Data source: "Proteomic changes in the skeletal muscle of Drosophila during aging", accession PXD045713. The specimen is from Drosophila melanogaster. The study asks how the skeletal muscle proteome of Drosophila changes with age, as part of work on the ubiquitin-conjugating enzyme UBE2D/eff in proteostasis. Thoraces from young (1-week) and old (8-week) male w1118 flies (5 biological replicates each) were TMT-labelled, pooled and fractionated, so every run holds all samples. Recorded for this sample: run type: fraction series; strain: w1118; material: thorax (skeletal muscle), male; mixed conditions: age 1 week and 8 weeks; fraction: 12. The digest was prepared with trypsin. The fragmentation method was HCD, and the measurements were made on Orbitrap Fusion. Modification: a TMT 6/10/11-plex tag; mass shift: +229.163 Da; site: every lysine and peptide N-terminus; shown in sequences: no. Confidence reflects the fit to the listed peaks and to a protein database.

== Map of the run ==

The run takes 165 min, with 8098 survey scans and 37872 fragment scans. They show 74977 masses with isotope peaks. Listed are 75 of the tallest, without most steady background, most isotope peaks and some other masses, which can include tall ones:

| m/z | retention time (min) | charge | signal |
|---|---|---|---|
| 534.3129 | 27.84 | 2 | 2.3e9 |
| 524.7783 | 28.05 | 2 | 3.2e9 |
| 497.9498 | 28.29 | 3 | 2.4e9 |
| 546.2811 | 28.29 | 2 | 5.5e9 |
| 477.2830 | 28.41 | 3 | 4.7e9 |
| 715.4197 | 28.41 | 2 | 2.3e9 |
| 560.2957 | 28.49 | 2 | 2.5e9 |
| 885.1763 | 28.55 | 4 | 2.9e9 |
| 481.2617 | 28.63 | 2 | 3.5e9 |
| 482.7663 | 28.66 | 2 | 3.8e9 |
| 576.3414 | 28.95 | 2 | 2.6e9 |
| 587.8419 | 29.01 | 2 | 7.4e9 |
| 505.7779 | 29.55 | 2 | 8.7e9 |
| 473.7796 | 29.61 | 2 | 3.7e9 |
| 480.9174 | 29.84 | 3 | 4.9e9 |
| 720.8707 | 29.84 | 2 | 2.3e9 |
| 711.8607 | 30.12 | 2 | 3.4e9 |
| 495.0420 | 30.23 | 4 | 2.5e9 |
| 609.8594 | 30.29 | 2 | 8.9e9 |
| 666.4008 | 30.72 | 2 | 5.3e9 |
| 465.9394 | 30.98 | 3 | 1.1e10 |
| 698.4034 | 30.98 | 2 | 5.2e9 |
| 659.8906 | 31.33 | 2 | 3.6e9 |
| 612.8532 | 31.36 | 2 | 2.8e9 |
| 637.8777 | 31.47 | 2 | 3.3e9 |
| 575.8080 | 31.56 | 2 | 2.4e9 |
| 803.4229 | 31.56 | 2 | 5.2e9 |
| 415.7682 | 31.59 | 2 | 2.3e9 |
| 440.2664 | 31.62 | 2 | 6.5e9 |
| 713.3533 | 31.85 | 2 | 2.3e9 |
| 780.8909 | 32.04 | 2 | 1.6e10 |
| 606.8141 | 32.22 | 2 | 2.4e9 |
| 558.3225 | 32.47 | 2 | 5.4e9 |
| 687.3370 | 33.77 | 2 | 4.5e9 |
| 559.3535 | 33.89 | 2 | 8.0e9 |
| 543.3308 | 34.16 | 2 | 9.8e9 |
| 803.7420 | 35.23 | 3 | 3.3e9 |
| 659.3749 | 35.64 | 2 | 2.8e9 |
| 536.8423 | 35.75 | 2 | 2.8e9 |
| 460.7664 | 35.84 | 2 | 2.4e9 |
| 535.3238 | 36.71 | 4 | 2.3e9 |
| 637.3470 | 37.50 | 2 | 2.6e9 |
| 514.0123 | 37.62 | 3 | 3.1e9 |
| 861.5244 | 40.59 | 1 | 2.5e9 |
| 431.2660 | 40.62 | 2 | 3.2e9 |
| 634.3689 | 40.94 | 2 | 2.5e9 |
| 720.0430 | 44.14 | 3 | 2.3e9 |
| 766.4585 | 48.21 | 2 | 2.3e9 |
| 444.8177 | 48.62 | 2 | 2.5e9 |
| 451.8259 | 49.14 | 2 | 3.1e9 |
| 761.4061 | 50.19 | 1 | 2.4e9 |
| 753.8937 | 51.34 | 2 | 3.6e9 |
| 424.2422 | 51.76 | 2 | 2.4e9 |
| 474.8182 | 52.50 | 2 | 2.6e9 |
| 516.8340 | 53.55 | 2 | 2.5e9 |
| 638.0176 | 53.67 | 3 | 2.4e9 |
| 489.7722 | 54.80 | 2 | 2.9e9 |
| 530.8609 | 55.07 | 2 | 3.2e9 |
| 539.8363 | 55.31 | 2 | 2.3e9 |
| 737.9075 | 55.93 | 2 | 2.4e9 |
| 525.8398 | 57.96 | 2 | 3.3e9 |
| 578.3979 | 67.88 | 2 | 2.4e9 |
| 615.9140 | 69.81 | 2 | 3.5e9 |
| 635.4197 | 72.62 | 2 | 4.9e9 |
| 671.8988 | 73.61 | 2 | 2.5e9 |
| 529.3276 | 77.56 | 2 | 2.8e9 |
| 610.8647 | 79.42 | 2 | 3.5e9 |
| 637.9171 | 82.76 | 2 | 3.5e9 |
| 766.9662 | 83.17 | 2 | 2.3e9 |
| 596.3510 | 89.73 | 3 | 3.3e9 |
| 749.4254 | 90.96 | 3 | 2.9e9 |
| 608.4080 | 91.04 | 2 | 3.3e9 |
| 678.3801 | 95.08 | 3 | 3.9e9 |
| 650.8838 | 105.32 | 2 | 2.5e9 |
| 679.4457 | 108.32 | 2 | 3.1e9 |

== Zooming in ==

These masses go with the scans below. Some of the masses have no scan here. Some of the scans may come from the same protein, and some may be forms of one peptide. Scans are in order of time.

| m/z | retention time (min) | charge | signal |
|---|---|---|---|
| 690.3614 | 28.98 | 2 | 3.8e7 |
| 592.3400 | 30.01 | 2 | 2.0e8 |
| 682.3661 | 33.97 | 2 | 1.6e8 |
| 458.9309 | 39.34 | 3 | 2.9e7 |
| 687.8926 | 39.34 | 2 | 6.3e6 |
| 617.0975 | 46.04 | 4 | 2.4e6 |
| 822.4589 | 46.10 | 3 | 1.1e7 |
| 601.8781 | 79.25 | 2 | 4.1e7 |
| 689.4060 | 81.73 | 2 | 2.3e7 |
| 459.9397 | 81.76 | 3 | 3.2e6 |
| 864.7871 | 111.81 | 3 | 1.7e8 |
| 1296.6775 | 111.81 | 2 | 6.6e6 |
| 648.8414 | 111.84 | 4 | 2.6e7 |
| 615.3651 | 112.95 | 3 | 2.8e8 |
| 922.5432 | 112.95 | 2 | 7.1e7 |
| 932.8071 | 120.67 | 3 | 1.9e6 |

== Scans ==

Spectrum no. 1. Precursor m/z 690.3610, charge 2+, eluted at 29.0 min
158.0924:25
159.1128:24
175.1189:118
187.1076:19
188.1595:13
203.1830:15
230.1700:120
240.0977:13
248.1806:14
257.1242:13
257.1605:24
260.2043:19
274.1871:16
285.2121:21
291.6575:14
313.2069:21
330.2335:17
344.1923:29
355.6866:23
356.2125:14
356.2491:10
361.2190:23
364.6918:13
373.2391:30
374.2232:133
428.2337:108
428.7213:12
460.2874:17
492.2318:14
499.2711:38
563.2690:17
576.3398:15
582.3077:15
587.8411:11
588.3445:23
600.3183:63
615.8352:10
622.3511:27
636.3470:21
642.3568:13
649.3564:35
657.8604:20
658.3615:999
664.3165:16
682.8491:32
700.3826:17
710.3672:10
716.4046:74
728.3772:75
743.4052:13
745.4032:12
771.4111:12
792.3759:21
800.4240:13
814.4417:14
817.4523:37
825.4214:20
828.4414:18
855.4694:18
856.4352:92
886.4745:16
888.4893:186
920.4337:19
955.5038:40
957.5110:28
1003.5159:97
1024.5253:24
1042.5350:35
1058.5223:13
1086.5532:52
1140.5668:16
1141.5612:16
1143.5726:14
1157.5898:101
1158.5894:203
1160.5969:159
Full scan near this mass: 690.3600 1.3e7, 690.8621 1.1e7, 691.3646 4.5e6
Labelled peaks: {"y1-NH3": 158.09, "y1": 175.12, "tag ion": 230.17, "y2-NH3": 257.16, "y2": 274.19, "y3-NH3": 344.19, "y3": 361.22, "b2-CH4SO": 428.23, "y4": 460.29, "b2": 492.23, "b3-CH4SO": 499.27, "b3": 563.27, "y5": 588.34, "b4-CH4SO": 600.32, "p-CH4SO 2+": 658.36, "b4": 664.32, "y6": 716.40, "b5-CH4SO": 728.38, "b5": 792.38, "y7-NH3": 800.42, "y7": 817.45, "b6-CH4SO": 856.44, "y8": 888.49, "b6": 920.43, "b7-CH4SO": 955.50, "y9": 1003.52, "b8-CH4SO": 1042.54}
First choice: M[Oxidation]DATQQVSVR, almost certain

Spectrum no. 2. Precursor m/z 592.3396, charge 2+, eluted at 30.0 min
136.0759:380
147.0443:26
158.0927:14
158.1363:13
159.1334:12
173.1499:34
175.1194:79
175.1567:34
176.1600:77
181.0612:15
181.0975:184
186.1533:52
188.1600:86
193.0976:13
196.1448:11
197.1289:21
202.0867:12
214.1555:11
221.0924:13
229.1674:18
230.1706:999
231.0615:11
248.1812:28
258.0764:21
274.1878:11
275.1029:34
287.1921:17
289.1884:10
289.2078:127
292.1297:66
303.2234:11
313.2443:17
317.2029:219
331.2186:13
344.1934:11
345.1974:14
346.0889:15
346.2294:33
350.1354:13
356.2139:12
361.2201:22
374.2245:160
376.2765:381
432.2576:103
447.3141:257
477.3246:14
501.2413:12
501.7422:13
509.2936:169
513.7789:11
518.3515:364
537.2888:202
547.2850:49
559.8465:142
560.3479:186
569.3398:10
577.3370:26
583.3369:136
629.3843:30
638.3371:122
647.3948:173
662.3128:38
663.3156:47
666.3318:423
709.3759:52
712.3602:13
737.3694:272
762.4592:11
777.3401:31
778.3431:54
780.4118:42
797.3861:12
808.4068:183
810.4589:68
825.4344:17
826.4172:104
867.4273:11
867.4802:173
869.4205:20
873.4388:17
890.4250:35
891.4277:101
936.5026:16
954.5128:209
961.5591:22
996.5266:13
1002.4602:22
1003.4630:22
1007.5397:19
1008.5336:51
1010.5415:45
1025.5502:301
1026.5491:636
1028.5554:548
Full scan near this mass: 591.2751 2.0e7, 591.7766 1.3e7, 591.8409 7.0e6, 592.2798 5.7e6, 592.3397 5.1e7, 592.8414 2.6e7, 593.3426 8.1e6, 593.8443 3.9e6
Labelled peaks: {"Imm-Y": 136.08, "int. GY-CO": 193.10, "int. GY": 221.09, "tag ion": 230.17, "a1": 289.21, "b1": 317.20, "a2": 346.23, "int. GYE": 350.14, "b2-H2O": 356.21, "b2": 374.22, "y1": 376.28, "y2": 447.31, "a3": 509.29, "y3": 518.35, "b3": 537.29, "p-H2O 2+": 583.34, "y4-H2O": 629.38, "a4": 638.34, "y4": 647.39, "b4": 666.33, "a5": 709.38, "b5": 737.37, "a6": 780.41, "b6": 808.41, "y5": 810.46, "y6": 867.48}
First choice: SGYEAAK, almost certain

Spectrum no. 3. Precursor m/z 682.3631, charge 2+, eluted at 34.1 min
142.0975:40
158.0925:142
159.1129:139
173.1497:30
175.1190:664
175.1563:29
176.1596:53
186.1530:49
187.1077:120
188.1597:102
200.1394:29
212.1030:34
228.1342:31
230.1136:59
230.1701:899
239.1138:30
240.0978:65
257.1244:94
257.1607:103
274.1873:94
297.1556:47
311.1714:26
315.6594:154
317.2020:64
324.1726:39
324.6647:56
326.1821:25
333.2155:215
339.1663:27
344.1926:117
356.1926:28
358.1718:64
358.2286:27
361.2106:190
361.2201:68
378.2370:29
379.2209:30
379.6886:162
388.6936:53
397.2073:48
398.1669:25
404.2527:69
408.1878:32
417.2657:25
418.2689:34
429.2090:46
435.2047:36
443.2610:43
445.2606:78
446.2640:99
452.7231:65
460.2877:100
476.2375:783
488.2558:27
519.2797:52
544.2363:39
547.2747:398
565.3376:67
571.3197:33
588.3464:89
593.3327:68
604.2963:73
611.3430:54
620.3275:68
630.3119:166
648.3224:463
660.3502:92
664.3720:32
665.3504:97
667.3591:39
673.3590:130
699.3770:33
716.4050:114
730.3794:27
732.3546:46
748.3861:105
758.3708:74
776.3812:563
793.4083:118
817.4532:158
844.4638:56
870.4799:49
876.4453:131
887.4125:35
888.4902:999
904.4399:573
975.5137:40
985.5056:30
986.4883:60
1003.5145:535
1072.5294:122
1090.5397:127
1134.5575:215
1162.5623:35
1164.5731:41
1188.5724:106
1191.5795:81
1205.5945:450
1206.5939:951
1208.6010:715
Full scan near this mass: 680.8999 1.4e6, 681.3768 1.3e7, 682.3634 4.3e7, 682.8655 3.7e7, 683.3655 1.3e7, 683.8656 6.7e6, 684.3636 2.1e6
Compared with scan 1, this peptide measures about 16.00 Da lighter. Shared peaks include that scan's y1, y2, y3, y4, y5, y6, y7 and y8. Moved by the same mass: that scan's b2 to 476.24, b3 to 547.27, b4 to 648.32, b5 to 776.38, b6 to 904.44.
Labelled peaks: {"y1-NH3": 158.09, "int. VS-CO": 159.11, "y1": 175.12, "int. VS": 187.11, "int. QV-CO": 200.14, "int. TQ-H2O": 212.10, "int. QV": 228.13, "int. TQ": 230.11, "tag ion": 230.17, "int. QQ": 257.12, "y2-NH3": 257.16, "y2": 274.19, "a1": 333.22, "y3-NH3": 344.19, "int. QQV": 356.19, "int. TQQ": 358.17, "b1": 361.21, "y3": 361.22, "int. ATQQ": 429.21, "y4-NH3": 443.26, "y4": 460.29, "b2": 476.24, "a3": 519.28, "b3": 547.27, "y5-NH3": 571.32, "y5": 588.35, "a4": 620.33, "b4-H2O": 630.31, "b4": 648.32, "p-H2O 2+": 673.36, "y6-NH3": 699.38, "y6": 716.41, "a5": 748.39, "b5-H2O": 758.37, "b5": 776.38, "y7": 817.45, "y8-H2O": 870.48, "a6": 876.45, "b6-NH3": 887.41, "y8": 888.49, "b6": 904.44, "a7": 975.51, "b7-H2O": 985.51, "b7-NH3": 986.49, "b7": 1003.51, "b8-H2O": 1072.53, "b8": 1090.54}
First choice: MDATQQVSVR, almost certain

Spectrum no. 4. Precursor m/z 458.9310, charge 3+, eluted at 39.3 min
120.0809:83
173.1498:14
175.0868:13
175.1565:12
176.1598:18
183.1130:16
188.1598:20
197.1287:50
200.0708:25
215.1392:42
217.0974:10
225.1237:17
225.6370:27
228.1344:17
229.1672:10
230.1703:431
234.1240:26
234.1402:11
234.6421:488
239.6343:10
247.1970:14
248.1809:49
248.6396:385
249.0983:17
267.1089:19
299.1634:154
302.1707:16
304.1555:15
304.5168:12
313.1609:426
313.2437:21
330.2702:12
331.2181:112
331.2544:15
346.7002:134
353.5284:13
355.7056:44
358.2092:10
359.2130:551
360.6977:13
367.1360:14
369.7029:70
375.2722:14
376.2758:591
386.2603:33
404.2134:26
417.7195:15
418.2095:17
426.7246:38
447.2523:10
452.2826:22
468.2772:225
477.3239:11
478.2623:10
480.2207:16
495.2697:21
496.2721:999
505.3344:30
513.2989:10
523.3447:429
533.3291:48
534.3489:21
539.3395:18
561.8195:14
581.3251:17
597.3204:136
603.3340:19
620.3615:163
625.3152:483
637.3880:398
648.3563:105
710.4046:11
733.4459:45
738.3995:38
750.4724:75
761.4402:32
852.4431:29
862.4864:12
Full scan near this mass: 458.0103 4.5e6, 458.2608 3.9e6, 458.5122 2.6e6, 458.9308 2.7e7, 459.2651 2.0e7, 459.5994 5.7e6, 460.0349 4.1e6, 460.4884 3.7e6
Labelled peaks: {"Imm-F": 120.08, "int. LN": 228.13, "tag ion": 230.17, "b2-H2O 2+": 239.63, "b2 2+": 248.64, "int. HE-H2O": 249.10, "int. HE": 267.11, "b3-H2O 2+": 304.16, "b3 2+": 313.16, "a1": 331.22, "b1": 359.21, "b4-H2O 2+": 360.70, "b4 2+": 369.70, "y1": 376.28, "b5-H2O 2+": 417.72, "b5-NH3 2+": 418.21, "b5 2+": 426.72, "a2": 468.28, "b2-H2O": 478.26, "b2": 496.27, "y2-H2O": 505.33, "y2": 523.34, "a3": 597.32, "y3-NH3": 620.36, "b3": 625.32, "y3": 637.39, "a4": 710.40, "y4-NH3": 733.45, "b4": 738.40, "y4": 750.47, "b5": 852.44, "y5-NH3": 862.49}
First choice: EHELNFK, almost certain

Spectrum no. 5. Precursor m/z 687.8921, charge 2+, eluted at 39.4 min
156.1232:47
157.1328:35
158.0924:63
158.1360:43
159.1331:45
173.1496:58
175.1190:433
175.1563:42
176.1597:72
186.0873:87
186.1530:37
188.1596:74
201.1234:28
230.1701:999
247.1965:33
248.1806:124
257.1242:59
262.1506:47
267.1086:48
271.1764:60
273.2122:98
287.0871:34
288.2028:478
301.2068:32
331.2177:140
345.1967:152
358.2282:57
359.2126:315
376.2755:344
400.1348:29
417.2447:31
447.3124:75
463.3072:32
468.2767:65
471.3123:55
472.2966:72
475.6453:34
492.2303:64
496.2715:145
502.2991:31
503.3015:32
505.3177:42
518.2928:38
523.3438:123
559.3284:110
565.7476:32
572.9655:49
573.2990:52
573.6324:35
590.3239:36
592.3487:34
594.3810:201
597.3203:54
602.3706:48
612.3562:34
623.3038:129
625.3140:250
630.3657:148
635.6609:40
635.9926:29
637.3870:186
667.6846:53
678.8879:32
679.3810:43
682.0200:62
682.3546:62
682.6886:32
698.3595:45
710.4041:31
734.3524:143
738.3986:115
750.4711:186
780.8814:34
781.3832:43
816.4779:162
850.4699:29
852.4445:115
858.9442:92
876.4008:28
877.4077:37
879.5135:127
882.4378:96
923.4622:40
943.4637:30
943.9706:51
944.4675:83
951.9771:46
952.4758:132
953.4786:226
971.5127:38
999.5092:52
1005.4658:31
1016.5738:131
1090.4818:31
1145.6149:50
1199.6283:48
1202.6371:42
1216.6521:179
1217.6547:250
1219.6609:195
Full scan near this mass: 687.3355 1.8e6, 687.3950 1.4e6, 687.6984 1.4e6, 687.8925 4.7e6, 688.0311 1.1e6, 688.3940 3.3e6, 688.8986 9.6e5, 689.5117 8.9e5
Same neutral mass as scan 4, at another charge and at about the same time. Recurring here: that scan's b2, b3, b4, b5, y1, y2, y3 and y4.
Labelled peaks: {"tag ion": 230.17, "a1": 331.22, "b1": 359.21, "y1": 376.28, "a2": 468.28, "b2": 496.27, "y2": 523.34, "a3": 597.32, "b3": 625.31, "y3": 637.39, "p-H2O 2+": 678.89, "p-NH3 2+": 679.38, "a4": 710.40, "b4": 738.40, "y4": 750.47, "b5": 852.44, "y5": 879.51, "a6": 971.51, "b6": 999.51, "y6": 1016.57}
First choice: EHELNFK, almost certain

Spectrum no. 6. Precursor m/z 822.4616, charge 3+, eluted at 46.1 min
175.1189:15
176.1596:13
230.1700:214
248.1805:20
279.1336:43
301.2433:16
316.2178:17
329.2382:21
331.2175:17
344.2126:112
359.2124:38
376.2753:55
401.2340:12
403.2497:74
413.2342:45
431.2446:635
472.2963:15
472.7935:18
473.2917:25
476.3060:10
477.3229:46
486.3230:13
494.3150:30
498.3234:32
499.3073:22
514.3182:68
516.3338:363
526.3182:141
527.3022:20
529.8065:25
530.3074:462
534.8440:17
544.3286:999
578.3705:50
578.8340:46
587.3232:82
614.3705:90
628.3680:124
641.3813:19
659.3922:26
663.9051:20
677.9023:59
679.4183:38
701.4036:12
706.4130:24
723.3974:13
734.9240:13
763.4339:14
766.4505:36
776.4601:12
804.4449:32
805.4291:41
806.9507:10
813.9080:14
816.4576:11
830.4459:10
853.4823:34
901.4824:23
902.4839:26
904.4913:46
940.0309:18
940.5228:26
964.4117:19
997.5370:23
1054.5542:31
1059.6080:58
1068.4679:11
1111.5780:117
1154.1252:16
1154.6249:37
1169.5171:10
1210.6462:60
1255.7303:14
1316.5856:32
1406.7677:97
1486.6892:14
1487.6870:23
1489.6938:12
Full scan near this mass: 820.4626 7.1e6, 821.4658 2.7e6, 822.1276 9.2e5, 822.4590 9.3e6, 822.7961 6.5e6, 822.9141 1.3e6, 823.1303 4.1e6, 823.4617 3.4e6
Labelled peaks: {"tag ion": 230.17, "a1": 331.22, "b1": 359.21, "y1": 376.28, "b2": 472.30, "b4 2+": 472.79, "y2": 477.32, "b5 2+": 530.31, "y3": 578.37, "b6 2+": 578.83, "b3": 587.32, "b7 2+": 628.37, "b8 2+": 677.90, "y4": 679.42, "int. LDKD": 701.40, "b9 2+": 706.41, "b10 2+": 734.92, "b11 2+": 763.43, "y5": 766.45, "b12 2+": 806.95, "p-H2O 3+": 816.46, "y6": 853.48, "y15 2+": 940.03, "y7": 940.52, "y8": 997.54, "y9": 1054.55, "b5": 1059.61, "y10": 1111.58, "y11": 1210.65, "b7": 1255.73, "y13": 1406.77}
First choice: ELDKDPVVGGGSSSTTTK, almost certain

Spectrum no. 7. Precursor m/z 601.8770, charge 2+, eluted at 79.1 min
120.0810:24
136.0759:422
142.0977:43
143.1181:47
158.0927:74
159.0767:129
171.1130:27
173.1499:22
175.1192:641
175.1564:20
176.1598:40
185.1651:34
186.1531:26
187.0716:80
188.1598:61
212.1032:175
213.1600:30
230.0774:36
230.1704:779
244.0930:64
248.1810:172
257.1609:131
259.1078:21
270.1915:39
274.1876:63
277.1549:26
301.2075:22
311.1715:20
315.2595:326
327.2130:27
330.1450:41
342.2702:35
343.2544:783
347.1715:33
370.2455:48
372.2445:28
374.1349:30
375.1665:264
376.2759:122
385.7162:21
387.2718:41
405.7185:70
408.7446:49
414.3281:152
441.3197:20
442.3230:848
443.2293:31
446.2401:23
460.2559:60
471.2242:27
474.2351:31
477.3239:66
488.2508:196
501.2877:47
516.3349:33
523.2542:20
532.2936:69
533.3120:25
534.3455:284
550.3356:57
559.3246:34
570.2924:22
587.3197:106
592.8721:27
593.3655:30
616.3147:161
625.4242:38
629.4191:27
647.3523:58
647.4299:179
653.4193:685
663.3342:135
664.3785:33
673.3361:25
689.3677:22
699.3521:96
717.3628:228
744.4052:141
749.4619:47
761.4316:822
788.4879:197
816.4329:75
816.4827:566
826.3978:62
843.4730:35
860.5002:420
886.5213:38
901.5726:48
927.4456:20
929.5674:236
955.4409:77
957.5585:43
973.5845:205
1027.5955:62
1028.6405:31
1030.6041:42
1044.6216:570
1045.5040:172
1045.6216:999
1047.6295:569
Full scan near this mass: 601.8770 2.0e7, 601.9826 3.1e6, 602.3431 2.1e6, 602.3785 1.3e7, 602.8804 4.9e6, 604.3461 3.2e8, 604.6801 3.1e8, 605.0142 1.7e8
Labelled peaks: {"Imm-Y": 136.08, "y1-NH3": 158.09, "y1": 175.12, "int. LV-CO": 185.17, "int. PN": 212.10, "int. LV": 213.16, "tag ion": 230.17, "y2-NH3": 257.16, "y2": 274.19, "int. YL": 277.15, "int. VPN": 311.17, "a1": 315.26, "b1": 343.25, "y3-NH3": 370.25, "int. PNY": 375.17, "y3": 387.27, "a2": 414.33, "b2": 442.32, "int. VPNY": 474.24, "int. PNYL": 488.25, "y4-NH3": 533.31, "y4": 550.34, "int. PNYLV": 587.32, "p-H2O 2+": 592.87, "p-NH3 2+": 593.37, "a4": 625.42, "y5-NH3": 647.35, "b4": 653.42, "y5": 664.38, "y6-NH3": 744.41, "y6": 761.43, "a5": 788.49, "b5": 816.48, "y7-NH3": 843.47, "y7": 860.50, "a6": 901.57, "b6": 929.57, "b7": 1028.64}
First choice: LVPNYLVR, almost certain

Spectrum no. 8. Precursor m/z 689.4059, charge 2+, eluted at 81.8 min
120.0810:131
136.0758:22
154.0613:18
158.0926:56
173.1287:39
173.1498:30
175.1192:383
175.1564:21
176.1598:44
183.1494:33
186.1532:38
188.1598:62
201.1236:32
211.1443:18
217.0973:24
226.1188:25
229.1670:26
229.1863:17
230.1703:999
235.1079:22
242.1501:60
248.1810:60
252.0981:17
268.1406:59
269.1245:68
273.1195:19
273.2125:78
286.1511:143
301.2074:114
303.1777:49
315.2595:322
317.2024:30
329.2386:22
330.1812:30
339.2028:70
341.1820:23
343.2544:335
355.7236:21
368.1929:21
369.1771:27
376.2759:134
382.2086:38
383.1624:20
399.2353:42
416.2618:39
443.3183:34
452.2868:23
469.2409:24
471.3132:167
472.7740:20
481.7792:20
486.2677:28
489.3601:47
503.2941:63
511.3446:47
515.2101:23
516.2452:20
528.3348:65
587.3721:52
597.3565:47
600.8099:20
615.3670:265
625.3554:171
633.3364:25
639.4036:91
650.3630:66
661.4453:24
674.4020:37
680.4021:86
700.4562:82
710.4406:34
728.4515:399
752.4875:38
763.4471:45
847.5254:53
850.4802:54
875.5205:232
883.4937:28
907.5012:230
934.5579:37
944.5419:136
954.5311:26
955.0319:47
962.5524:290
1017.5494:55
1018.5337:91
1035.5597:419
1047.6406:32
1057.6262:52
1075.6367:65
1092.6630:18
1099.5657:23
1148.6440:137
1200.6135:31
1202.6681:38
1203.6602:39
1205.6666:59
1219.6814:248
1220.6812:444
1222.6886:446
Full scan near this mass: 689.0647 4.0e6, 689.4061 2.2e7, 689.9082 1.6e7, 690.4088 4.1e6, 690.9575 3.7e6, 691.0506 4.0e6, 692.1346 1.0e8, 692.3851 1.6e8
Labelled peaks: {"Imm-F": 120.08, "y1-NH3": 158.09, "int. SL-CO": 173.13, "y1": 175.12, "int. SL": 201.12, "int. FS-H2O": 217.10, "tag ion": 230.17, "int. FS": 235.11, "int. LQ": 242.15, "int. QGS": 273.12, "y2-NH3": 286.15, "y2": 303.18, "a1": 315.26, "b1": 343.25, "y3-NH3": 399.24, "y3": 416.26, "a2": 443.32, "b2": 471.31, "y4-NH3": 486.27, "y4": 503.29, "b3": 528.33, "a4": 587.37, "b4-H2O": 597.36, "b4": 615.37, "y5-NH3": 633.34, "y5": 650.36, "p-H2O 2+": 680.40, "a5": 700.46, "b5-H2O": 710.44, "b5": 728.45, "y6": 763.45, "a6": 847.53, "y7": 850.48, "b6": 875.52, "y8": 907.50, "a7": 934.56, "b7-H2O": 944.54, "b7": 962.55, "y9-H2O": 1017.55, "y9-NH3": 1018.53, "y9": 1035.56, "a8": 1047.64, "b8-H2O": 1057.63, "b8": 1075.64}
First choice: IQGSLFSLQR, almost certain

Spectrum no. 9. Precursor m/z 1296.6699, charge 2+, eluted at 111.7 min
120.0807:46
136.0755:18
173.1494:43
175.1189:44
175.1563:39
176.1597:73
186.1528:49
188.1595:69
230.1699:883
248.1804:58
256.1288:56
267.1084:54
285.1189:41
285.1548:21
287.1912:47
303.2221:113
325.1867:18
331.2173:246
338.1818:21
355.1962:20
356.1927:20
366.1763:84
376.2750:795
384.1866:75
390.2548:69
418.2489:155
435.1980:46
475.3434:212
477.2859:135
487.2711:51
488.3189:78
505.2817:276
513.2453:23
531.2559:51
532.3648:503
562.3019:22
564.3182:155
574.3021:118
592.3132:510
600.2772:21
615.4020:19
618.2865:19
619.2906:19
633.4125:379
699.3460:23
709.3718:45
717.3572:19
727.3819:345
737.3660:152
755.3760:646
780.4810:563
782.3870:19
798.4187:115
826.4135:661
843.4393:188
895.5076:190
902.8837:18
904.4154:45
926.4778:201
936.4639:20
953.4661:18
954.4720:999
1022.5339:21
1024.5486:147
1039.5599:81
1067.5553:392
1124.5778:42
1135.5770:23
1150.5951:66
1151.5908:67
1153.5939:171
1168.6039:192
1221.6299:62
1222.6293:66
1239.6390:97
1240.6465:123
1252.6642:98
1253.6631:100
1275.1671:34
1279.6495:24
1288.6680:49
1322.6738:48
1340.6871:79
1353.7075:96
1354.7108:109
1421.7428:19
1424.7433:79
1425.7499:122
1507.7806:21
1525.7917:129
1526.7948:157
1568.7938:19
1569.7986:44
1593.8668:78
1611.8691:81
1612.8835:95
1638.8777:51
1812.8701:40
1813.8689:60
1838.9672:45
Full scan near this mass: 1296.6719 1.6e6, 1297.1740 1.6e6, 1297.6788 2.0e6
Labelled peaks: {"Imm-F": 120.08, "Imm-Y": 136.08, "tag ion": 230.17, "a1": 303.22, "b1": 331.22, "y1": 376.28, "a2": 390.25, "b2": 418.25, "y2": 475.34, "a3": 477.29, "b3-H2O": 487.27, "b3": 505.28, "y3": 532.36, "a4": 564.32, "b4-H2O": 574.30, "b4": 592.31, "y4-H2O": 615.40, "y4": 633.41, "a5": 727.38, "b5-H2O": 737.37, "b5": 755.38, "y5": 780.48, "a6": 798.42, "b6": 826.41, "y6": 895.51, "a7": 926.48, "b7-H2O": 936.46, "b7": 954.47, "y7": 1024.55, "a8": 1039.56, "b8": 1067.56, "y8-H2O": 1135.58, "b9-H2O": 1150.60, "b9-H2O M+1": 1151.59, "y8": 1153.59, "b9": 1168.60, "b10-H2O": 1221.63, "b10-H2O M+1": 1222.63, "b10": 1239.64, "b10 M+1": 1240.65, "y9": 1252.66, "y9 M+1": 1253.66, "b11-H2O": 1322.67, "b11": 1340.69, "y10": 1353.71, "y10 M+1": 1354.71, "b12-H2O": 1421.74, "y11": 1424.74, "y11 M+1": 1425.75, "y12-H2O": 1507.78, "y12": 1525.79, "y12 M+1": 1526.79, "b13": 1568.79, "y13": 1638.88, "b15": 1812.87, "b15 M+1": 1813.87}
First choice: TSSSYAQITATVEEDFTGVK, almost certain

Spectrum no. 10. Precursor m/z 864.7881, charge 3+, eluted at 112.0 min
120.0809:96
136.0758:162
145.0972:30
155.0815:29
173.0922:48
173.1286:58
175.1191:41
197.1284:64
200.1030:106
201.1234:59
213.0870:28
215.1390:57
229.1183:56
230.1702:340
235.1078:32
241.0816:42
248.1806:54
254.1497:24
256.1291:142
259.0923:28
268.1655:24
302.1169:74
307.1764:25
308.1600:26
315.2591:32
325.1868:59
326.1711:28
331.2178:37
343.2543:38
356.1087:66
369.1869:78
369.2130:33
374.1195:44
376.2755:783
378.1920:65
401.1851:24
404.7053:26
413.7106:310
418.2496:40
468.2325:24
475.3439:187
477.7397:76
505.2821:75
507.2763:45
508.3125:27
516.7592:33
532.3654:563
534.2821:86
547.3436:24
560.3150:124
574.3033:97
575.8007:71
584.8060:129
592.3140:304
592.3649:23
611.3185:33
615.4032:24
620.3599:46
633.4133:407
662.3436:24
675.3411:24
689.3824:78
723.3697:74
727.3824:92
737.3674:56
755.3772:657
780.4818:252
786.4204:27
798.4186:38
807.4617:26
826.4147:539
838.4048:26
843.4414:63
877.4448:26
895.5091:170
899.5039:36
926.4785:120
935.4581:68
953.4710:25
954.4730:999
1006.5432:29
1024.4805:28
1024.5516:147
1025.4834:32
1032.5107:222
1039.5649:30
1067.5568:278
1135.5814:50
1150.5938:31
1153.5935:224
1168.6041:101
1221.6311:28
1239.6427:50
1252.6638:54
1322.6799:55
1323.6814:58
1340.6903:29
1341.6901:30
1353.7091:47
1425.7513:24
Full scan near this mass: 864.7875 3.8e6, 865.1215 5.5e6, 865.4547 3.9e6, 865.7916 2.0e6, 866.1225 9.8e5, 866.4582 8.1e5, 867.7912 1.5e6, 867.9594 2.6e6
The same neutral mass as scan 9, in a different charge state and at about the same time. Shared peaks include scan 9's y3, y4, y5, y6, y7, y8, y9 and y10.
Labelled peaks: {"Imm-F": 120.08, "Imm-Y": 136.08, "int. TA-CO": 145.10, "int. TA-H2O": 155.08, "int. TA": 173.09, "int. TV-CO": 173.13, "int. IT-H2O": 197.13, "int. AQ": 200.10, "int. TV": 201.12, "int. IT": 215.14, "int. VE": 229.12, "tag ion": 230.17, "int. YA": 235.11, "int. EE-H2O": 241.08, "int. EE": 259.09, "b1": 331.22, "int. EED-H2O": 356.11, "int. EED": 374.12, "y1": 376.28, "b2": 418.25, "y2": 475.34, "b3": 505.28, "y3": 532.37, "b4-H2O": 574.30, "b4": 592.31, "y4-H2O": 615.40, "y4": 633.41, "a5": 727.38, "b5-H2O": 737.37, "b5": 755.38, "y5": 780.48, "a6": 798.42, "b6": 826.41, "y6": 895.51, "a7": 926.48, "b7": 954.47, "y7-H2O": 1006.54, "y7": 1024.55, "a8": 1039.56, "b8": 1067.56, "y8-H2O": 1135.58, "b9-H2O": 1150.59, "y8": 1153.59, "b9": 1168.60, "b10-H2O": 1221.63, "b10": 1239.64, "y9": 1252.66, "b11-H2O": 1322.68, "b11-H2O M+1": 1323.68, "b11": 1340.69, "b11 M+1": 1341.69, "y10": 1353.71}
First choice: TSSSYAQITATVEEDFTGVK, almost certain

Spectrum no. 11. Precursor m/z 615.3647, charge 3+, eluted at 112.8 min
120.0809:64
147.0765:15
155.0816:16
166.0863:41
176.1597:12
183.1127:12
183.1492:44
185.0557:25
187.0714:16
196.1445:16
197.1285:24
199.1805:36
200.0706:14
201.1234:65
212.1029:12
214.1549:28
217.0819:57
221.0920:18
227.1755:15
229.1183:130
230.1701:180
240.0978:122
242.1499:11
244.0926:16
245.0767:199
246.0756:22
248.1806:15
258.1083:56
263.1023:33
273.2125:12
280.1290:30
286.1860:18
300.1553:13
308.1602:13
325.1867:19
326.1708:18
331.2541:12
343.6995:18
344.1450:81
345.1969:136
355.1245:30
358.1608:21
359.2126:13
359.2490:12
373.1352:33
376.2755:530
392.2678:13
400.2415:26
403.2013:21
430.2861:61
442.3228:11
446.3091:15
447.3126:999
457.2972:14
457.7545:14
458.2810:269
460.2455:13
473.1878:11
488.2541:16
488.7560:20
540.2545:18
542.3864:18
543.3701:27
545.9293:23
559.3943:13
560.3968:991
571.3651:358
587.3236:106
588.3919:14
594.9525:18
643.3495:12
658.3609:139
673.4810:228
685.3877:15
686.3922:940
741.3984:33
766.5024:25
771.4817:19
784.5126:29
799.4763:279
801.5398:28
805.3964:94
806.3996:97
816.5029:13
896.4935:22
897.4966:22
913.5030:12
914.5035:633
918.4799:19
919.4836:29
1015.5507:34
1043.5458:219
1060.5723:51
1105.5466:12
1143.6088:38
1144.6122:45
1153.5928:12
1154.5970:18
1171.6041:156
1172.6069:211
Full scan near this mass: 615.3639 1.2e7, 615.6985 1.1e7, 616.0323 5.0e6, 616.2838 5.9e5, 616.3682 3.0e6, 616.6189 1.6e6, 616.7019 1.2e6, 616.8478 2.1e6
Labelled peaks: {"int. II-CO": 199.18, "int. ID-CO": 201.12, "int. QI-CO": 214.15, "int. DE-CO": 217.08, "int. II": 227.18, "int. ID": 229.12, "tag ion": 230.17, "int. EQ-H2O": 240.10, "int. QI": 242.15, "int. DE": 245.08, "int. EQ": 258.11, "int. DLD": 344.15, "b1": 345.20, "int. DEQ-H2O": 355.12, "int. LDE": 358.16, "y1-NH3": 359.25, "int. DEQ": 373.14, "y1": 376.28, "a2": 430.29, "y2": 447.31, "b2": 458.28, "int. DLDE": 473.19, "y3-H2O": 542.39, "a3": 543.37, "y3": 560.40, "b3": 571.37, "y4": 673.48, "y10-NH3 2+": 685.39, "b4": 686.39, "a5": 771.48, "y5-NH3": 784.51, "b5": 799.48, "y5": 801.54, "b6-H2O": 896.49, "b6-H2O M+1": 897.50, "b6": 914.50, "a7": 1015.55, "b7": 1043.55, "a8": 1143.61, "a8 M+1": 1144.61, "b8-H2O": 1153.59, "b8": 1171.60, "b8 M+1": 1172.61}
First choice: DIIDLDEQILAK, almost certain

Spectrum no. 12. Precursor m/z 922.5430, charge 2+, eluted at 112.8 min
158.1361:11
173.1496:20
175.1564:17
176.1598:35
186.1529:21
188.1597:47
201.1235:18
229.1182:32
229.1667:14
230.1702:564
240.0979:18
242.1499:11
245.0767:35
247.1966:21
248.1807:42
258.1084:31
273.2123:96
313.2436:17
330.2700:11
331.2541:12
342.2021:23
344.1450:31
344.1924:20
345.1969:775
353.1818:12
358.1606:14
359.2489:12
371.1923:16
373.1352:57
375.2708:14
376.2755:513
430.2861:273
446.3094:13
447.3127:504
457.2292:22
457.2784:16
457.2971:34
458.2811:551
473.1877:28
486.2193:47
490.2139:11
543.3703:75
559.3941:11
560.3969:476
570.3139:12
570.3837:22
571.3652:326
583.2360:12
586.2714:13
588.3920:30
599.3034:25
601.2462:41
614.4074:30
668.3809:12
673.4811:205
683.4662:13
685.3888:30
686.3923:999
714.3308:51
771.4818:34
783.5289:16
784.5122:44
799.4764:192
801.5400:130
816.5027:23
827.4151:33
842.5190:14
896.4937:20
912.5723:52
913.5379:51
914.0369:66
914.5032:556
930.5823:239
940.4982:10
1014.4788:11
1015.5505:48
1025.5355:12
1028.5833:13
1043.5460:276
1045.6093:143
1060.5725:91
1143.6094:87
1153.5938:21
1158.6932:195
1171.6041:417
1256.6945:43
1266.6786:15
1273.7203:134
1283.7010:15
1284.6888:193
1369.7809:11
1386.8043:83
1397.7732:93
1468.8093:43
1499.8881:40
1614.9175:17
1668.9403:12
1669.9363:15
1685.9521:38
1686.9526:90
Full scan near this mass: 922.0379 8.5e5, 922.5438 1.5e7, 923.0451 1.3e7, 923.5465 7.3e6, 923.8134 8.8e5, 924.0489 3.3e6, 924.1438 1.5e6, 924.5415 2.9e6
The same neutral mass as scan 11, in a different charge state and at about the same time. The peaks in common include that scan's b6, b7, b8, y1, y2, y3, y4 and y5.
Labelled peaks: {"int. ID-CO": 201.12, "int. ID": 229.12, "tag ion": 230.17, "int. EQ-H2O": 240.10, "int. QI": 242.15, "int. DE": 245.08, "int. EQ": 258.11, "int. IID": 342.20, "int. DLD": 344.15, "b1": 345.20, "int. EQI-H2O": 353.18, "int. LDE": 358.16, "y1-NH3": 359.25, "int. EQI": 371.19, "int. DEQ": 373.14, "y1": 376.28, "a2": 430.29, "y2": 447.31, "int. IDLD": 457.23, "y6-NH3 2+": 457.28, "b2": 458.28, "int. DLDE": 473.19, "int. LDEQ": 486.22, "a3": 543.37, "y3": 560.40, "b3": 571.37, "b4-H2O": 668.38, "y4": 673.48, "y10-NH3 2+": 685.39, "b4": 686.39, "a5": 771.48, "y5-NH3": 784.51, "b5": 799.48, "y5": 801.54, "b6-H2O": 896.49, "y6-H2O": 912.57, "p-H2O 2+": 913.54, "p-NH3 2+": 914.04, "b6": 914.50, "y6": 930.58, "a7": 1015.55, "b7-H2O": 1025.54, "y7-NH3": 1028.58, "b7": 1043.55, "y7": 1045.61, "a8": 1143.61, "b8-H2O": 1153.59, "y8": 1158.69, "b8": 1171.60, "y9-NH3": 1256.69, "b9-H2O": 1266.68, "y9": 1273.72, "b9": 1284.69, "y10-NH3": 1369.78, "y10": 1386.80, "b10": 1397.77, "b11": 1468.81, "y11": 1499.89}
First choice: DIIDLDEQILAK, almost certain

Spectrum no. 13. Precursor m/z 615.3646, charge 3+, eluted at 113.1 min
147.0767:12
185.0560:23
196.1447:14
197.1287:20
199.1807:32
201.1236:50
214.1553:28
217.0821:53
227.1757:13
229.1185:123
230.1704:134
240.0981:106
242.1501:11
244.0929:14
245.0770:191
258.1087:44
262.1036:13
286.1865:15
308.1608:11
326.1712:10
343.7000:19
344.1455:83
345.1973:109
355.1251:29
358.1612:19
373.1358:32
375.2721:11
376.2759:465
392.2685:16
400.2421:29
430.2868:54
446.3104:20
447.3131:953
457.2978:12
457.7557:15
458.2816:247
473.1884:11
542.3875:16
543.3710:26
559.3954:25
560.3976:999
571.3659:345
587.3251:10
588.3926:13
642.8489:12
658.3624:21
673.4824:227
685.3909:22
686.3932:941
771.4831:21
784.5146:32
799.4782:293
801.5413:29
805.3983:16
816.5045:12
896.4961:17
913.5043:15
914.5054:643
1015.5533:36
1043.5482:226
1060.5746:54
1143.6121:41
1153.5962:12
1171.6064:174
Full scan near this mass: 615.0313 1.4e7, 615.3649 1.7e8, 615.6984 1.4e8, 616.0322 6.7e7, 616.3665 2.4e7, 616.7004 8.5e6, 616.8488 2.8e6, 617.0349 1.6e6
Same precursor as scan 11 and at about the same time. The peaks in common include scan 11's b6, b7, b8, y1, y2, y3, y4 and y5.
Labelled peaks: {"int. II-CO": 199.18, "int. ID-CO": 201.12, "int. QI-CO": 214.16, "int. DE-CO": 217.08, "int. II": 227.18, "int. ID": 229.12, "tag ion": 230.17, "int. EQ-H2O": 240.10, "int. QI": 242.15, "int. DE": 245.08, "int. EQ": 258.11, "int. DLD": 344.15, "b1": 345.20, "int. DEQ-H2O": 355.13, "int. LDE": 358.16, "int. DEQ": 373.14, "y1": 376.28, "a2": 430.29, "y2": 447.31, "b2": 458.28, "int. DLDE": 473.19, "y3-H2O": 542.39, "a3": 543.37, "y3": 560.40, "b3": 571.37, "y4": 673.48, "y10-NH3 2+": 685.39, "b4": 686.39, "a5": 771.48, "y5-NH3": 784.51, "b5": 799.48, "y5": 801.54, "b6-H2O": 896.50, "b6": 914.51, "a7": 1015.55, "b7": 1043.55, "a8": 1143.61, "b8-H2O": 1153.60, "b8": 1171.61}
First choice: DIIDLDEQILAK, almost certain

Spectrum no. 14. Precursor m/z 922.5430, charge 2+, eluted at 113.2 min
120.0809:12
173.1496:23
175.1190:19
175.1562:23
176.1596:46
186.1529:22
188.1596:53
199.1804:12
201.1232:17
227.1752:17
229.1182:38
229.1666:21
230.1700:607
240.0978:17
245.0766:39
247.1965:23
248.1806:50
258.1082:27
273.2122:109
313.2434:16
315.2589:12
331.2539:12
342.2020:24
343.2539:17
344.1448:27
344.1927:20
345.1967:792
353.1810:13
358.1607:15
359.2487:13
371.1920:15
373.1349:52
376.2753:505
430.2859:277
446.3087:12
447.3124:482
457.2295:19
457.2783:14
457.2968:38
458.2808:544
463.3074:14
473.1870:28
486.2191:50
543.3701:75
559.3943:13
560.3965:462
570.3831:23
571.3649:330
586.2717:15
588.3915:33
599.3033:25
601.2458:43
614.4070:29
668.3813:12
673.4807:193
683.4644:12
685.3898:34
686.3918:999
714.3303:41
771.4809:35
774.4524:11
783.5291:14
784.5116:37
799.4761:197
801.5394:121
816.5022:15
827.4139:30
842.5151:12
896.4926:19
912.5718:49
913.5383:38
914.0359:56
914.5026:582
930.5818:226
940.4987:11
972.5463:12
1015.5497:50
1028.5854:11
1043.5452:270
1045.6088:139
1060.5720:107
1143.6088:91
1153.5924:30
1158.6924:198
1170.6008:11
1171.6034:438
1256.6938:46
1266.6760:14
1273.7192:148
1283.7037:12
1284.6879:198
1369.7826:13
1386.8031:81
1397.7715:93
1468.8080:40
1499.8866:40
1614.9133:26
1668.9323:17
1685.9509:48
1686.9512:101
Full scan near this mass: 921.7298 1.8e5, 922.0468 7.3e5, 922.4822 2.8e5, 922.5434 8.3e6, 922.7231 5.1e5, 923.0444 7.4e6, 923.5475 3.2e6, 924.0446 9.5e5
The same precursor as scan 12 and at about the same time. The peaks in common include that scan's y4, y5, y6, y7, y8, y9, y10 and y11.
Labelled peaks: {"int. II-CO": 199.18, "int. ID-CO": 201.12, "int. II": 227.18, "int. ID": 229.12, "tag ion": 230.17, "int. EQ-H2O": 240.10, "int. DE": 245.08, "int. EQ": 258.11, "int. IID": 342.20, "int. DLD": 344.14, "b1": 345.20, "int. EQI-H2O": 353.18, "int. LDE": 358.16, "y1-NH3": 359.25, "int. EQI": 371.19, "int. DEQ": 373.13, "y1": 376.28, "a2": 430.29, "y2": 447.31, "int. IDLD": 457.23, "y6-NH3 2+": 457.28, "b2": 458.28, "int. DLDE": 473.19, "int. LDEQ": 486.22, "a3": 543.37, "y3": 560.40, "b3": 571.36, "b4-H2O": 668.38, "y4": 673.48, "y10-NH3 2+": 685.39, "b4": 686.39, "a5": 771.48, "y5-NH3": 784.51, "b5": 799.48, "y5": 801.54, "b6-H2O": 896.49, "y6-H2O": 912.57, "p-H2O 2+": 913.54, "p-NH3 2+": 914.04, "b6": 914.50, "y6": 930.58, "a7": 1015.55, "y7-NH3": 1028.59, "b7": 1043.55, "y7": 1045.61, "a8": 1143.61, "b8-H2O": 1153.59, "y8": 1158.69, "b8": 1171.60, "y9-NH3": 1256.69, "b9-H2O": 1266.68, "y9": 1273.72, "b9": 1284.69, "y10-NH3": 1369.78, "y10": 1386.80, "b10": 1397.77, "b11": 1468.81, "y11": 1499.89}
First choice: DIIDLDEQILAK, almost certain

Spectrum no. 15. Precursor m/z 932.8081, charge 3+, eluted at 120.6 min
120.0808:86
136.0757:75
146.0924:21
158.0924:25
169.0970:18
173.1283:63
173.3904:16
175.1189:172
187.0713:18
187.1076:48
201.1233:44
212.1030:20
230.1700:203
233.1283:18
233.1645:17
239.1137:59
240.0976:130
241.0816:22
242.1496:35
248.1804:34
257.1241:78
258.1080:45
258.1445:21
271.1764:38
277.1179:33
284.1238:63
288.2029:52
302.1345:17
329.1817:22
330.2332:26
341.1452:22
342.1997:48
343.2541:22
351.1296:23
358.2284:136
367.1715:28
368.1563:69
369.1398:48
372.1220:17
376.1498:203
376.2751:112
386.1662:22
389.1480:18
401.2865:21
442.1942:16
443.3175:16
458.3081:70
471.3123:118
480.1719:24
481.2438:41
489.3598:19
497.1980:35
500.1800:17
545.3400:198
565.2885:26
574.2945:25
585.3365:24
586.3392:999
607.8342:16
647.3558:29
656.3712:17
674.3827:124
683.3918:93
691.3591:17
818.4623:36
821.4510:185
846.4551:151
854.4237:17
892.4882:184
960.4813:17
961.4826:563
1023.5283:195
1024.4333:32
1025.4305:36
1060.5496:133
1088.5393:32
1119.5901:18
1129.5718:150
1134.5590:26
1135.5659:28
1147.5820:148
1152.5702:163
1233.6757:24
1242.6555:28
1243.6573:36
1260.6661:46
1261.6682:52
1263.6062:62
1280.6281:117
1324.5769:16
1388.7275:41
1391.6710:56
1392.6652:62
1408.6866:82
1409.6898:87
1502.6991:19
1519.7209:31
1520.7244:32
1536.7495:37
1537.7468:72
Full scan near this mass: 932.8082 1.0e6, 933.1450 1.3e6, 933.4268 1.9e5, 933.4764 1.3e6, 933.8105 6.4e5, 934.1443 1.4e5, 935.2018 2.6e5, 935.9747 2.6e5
Labelled peaks: {"Imm-F": 120.08, "Imm-Y": 136.08, "y1-NH3": 158.09, "int. VS-H2O": 169.10, "int. SL-CO": 173.13, "y1": 175.12, "int. VS": 187.11, "int. SL": 201.12, "tag ion": 230.17, "int. QE-H2O": 240.10, "int. LQ": 242.15, "int. QQ": 257.12, "int. QE": 258.11, "int. SGL": 258.14, "y2-NH3": 271.18, "int. FE": 277.12, "int. DVS-H2O": 284.12, "y2": 288.20, "int. DVS": 302.13, "y6-NH3 2+": 329.18, "a1": 330.23, "b1": 358.23, "int. QQE-H2O": 368.16, "int. DPY": 376.15, "int. QQE": 386.17, "int. QEM": 389.15, "y3": 401.29, "a2": 443.32, "y4": 458.31, "b2": 471.31, "y5": 545.34, "b3": 586.34, "y6-H2O": 656.37, "y6": 674.38, "b4": 683.39, "a5": 818.46, "y7": 821.45, "b5": 846.46, "y8": 892.49, "b6": 961.48, "y9": 1023.53, "b7": 1060.55, "a8": 1119.59, "b8-H2O": 1129.57, "y10-H2O": 1134.56, "y10-H2O M+1": 1135.57, "b8": 1147.58, "y10": 1152.57, "b9-H2O": 1242.66, "b9-H2O M+1": 1243.66, "b9": 1260.67, "b9 M+1": 1261.67, "y11-NH3": 1263.61, "y11": 1280.63, "b10": 1388.73, "y12-NH3": 1391.67, "y12-NH3 M+1": 1392.67, "y12": 1408.69, "y12 M+1": 1409.69, "y13-NH3": 1519.72, "y13-NH3 M+1": 1520.72, "y13": 1536.75}
First choice: QLDPYDVSLQQQEMAFESGLLR, almost certain

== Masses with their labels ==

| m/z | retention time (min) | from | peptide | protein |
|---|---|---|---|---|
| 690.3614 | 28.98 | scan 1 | M[Oxidation]DATQQVSVR | Tep4 |
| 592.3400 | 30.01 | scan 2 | SGYEAAK | Tep4 |
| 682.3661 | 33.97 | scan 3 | MDATQQVSVR | Tep4 |
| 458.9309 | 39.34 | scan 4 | EHELNFK | Tep4 |
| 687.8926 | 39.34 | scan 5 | EHELNFK | Tep4 |
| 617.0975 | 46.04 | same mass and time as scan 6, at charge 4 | ELDKDPVVGGGSSSTTTK | IA-2 |
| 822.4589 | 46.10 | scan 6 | ELDKDPVVGGGSSSTTTK | IA-2 |
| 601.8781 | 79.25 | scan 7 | LVPNYLVR | Tep4 |
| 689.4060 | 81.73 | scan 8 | IQGSLFSLQR | IA-2 |
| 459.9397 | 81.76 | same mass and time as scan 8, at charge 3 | IQGSLFSLQR | IA-2 |
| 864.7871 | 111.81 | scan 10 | TSSSYAQITATVEEDFTGVK | Tep4 |
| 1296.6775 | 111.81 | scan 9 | TSSSYAQITATVEEDFTGVK | Tep4 |
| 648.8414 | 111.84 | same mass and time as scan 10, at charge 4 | TSSSYAQITATVEEDFTGVK | Tep4 |
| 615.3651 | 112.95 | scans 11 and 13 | DIIDLDEQILAK | Tep4 |
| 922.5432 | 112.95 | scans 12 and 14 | DIIDLDEQILAK | Tep4 |
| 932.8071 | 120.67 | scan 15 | QLDPYDVSLQQQEMAFESGLLR | IA-2 |

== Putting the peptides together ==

- Scans 1, 2, 3, 4, 5, 7, 9, 10, 11, 12, 13 and 14: 6 peptides of TEP1-F (Tep4, M9PDR0). These scans cover residues 252-261, 340-359, 391-397, 1004-1011, 1083-1094 and 1283-1289 of its 1498 residues.
- Scans 6, 8 and 15: 3 peptides of IA-2 protein tyrosine phosphatase, isoform C (IA-2, Q9VPV8). These scans cover residues 248-257, 539-560 and 1239-1256 of its 1319 residues.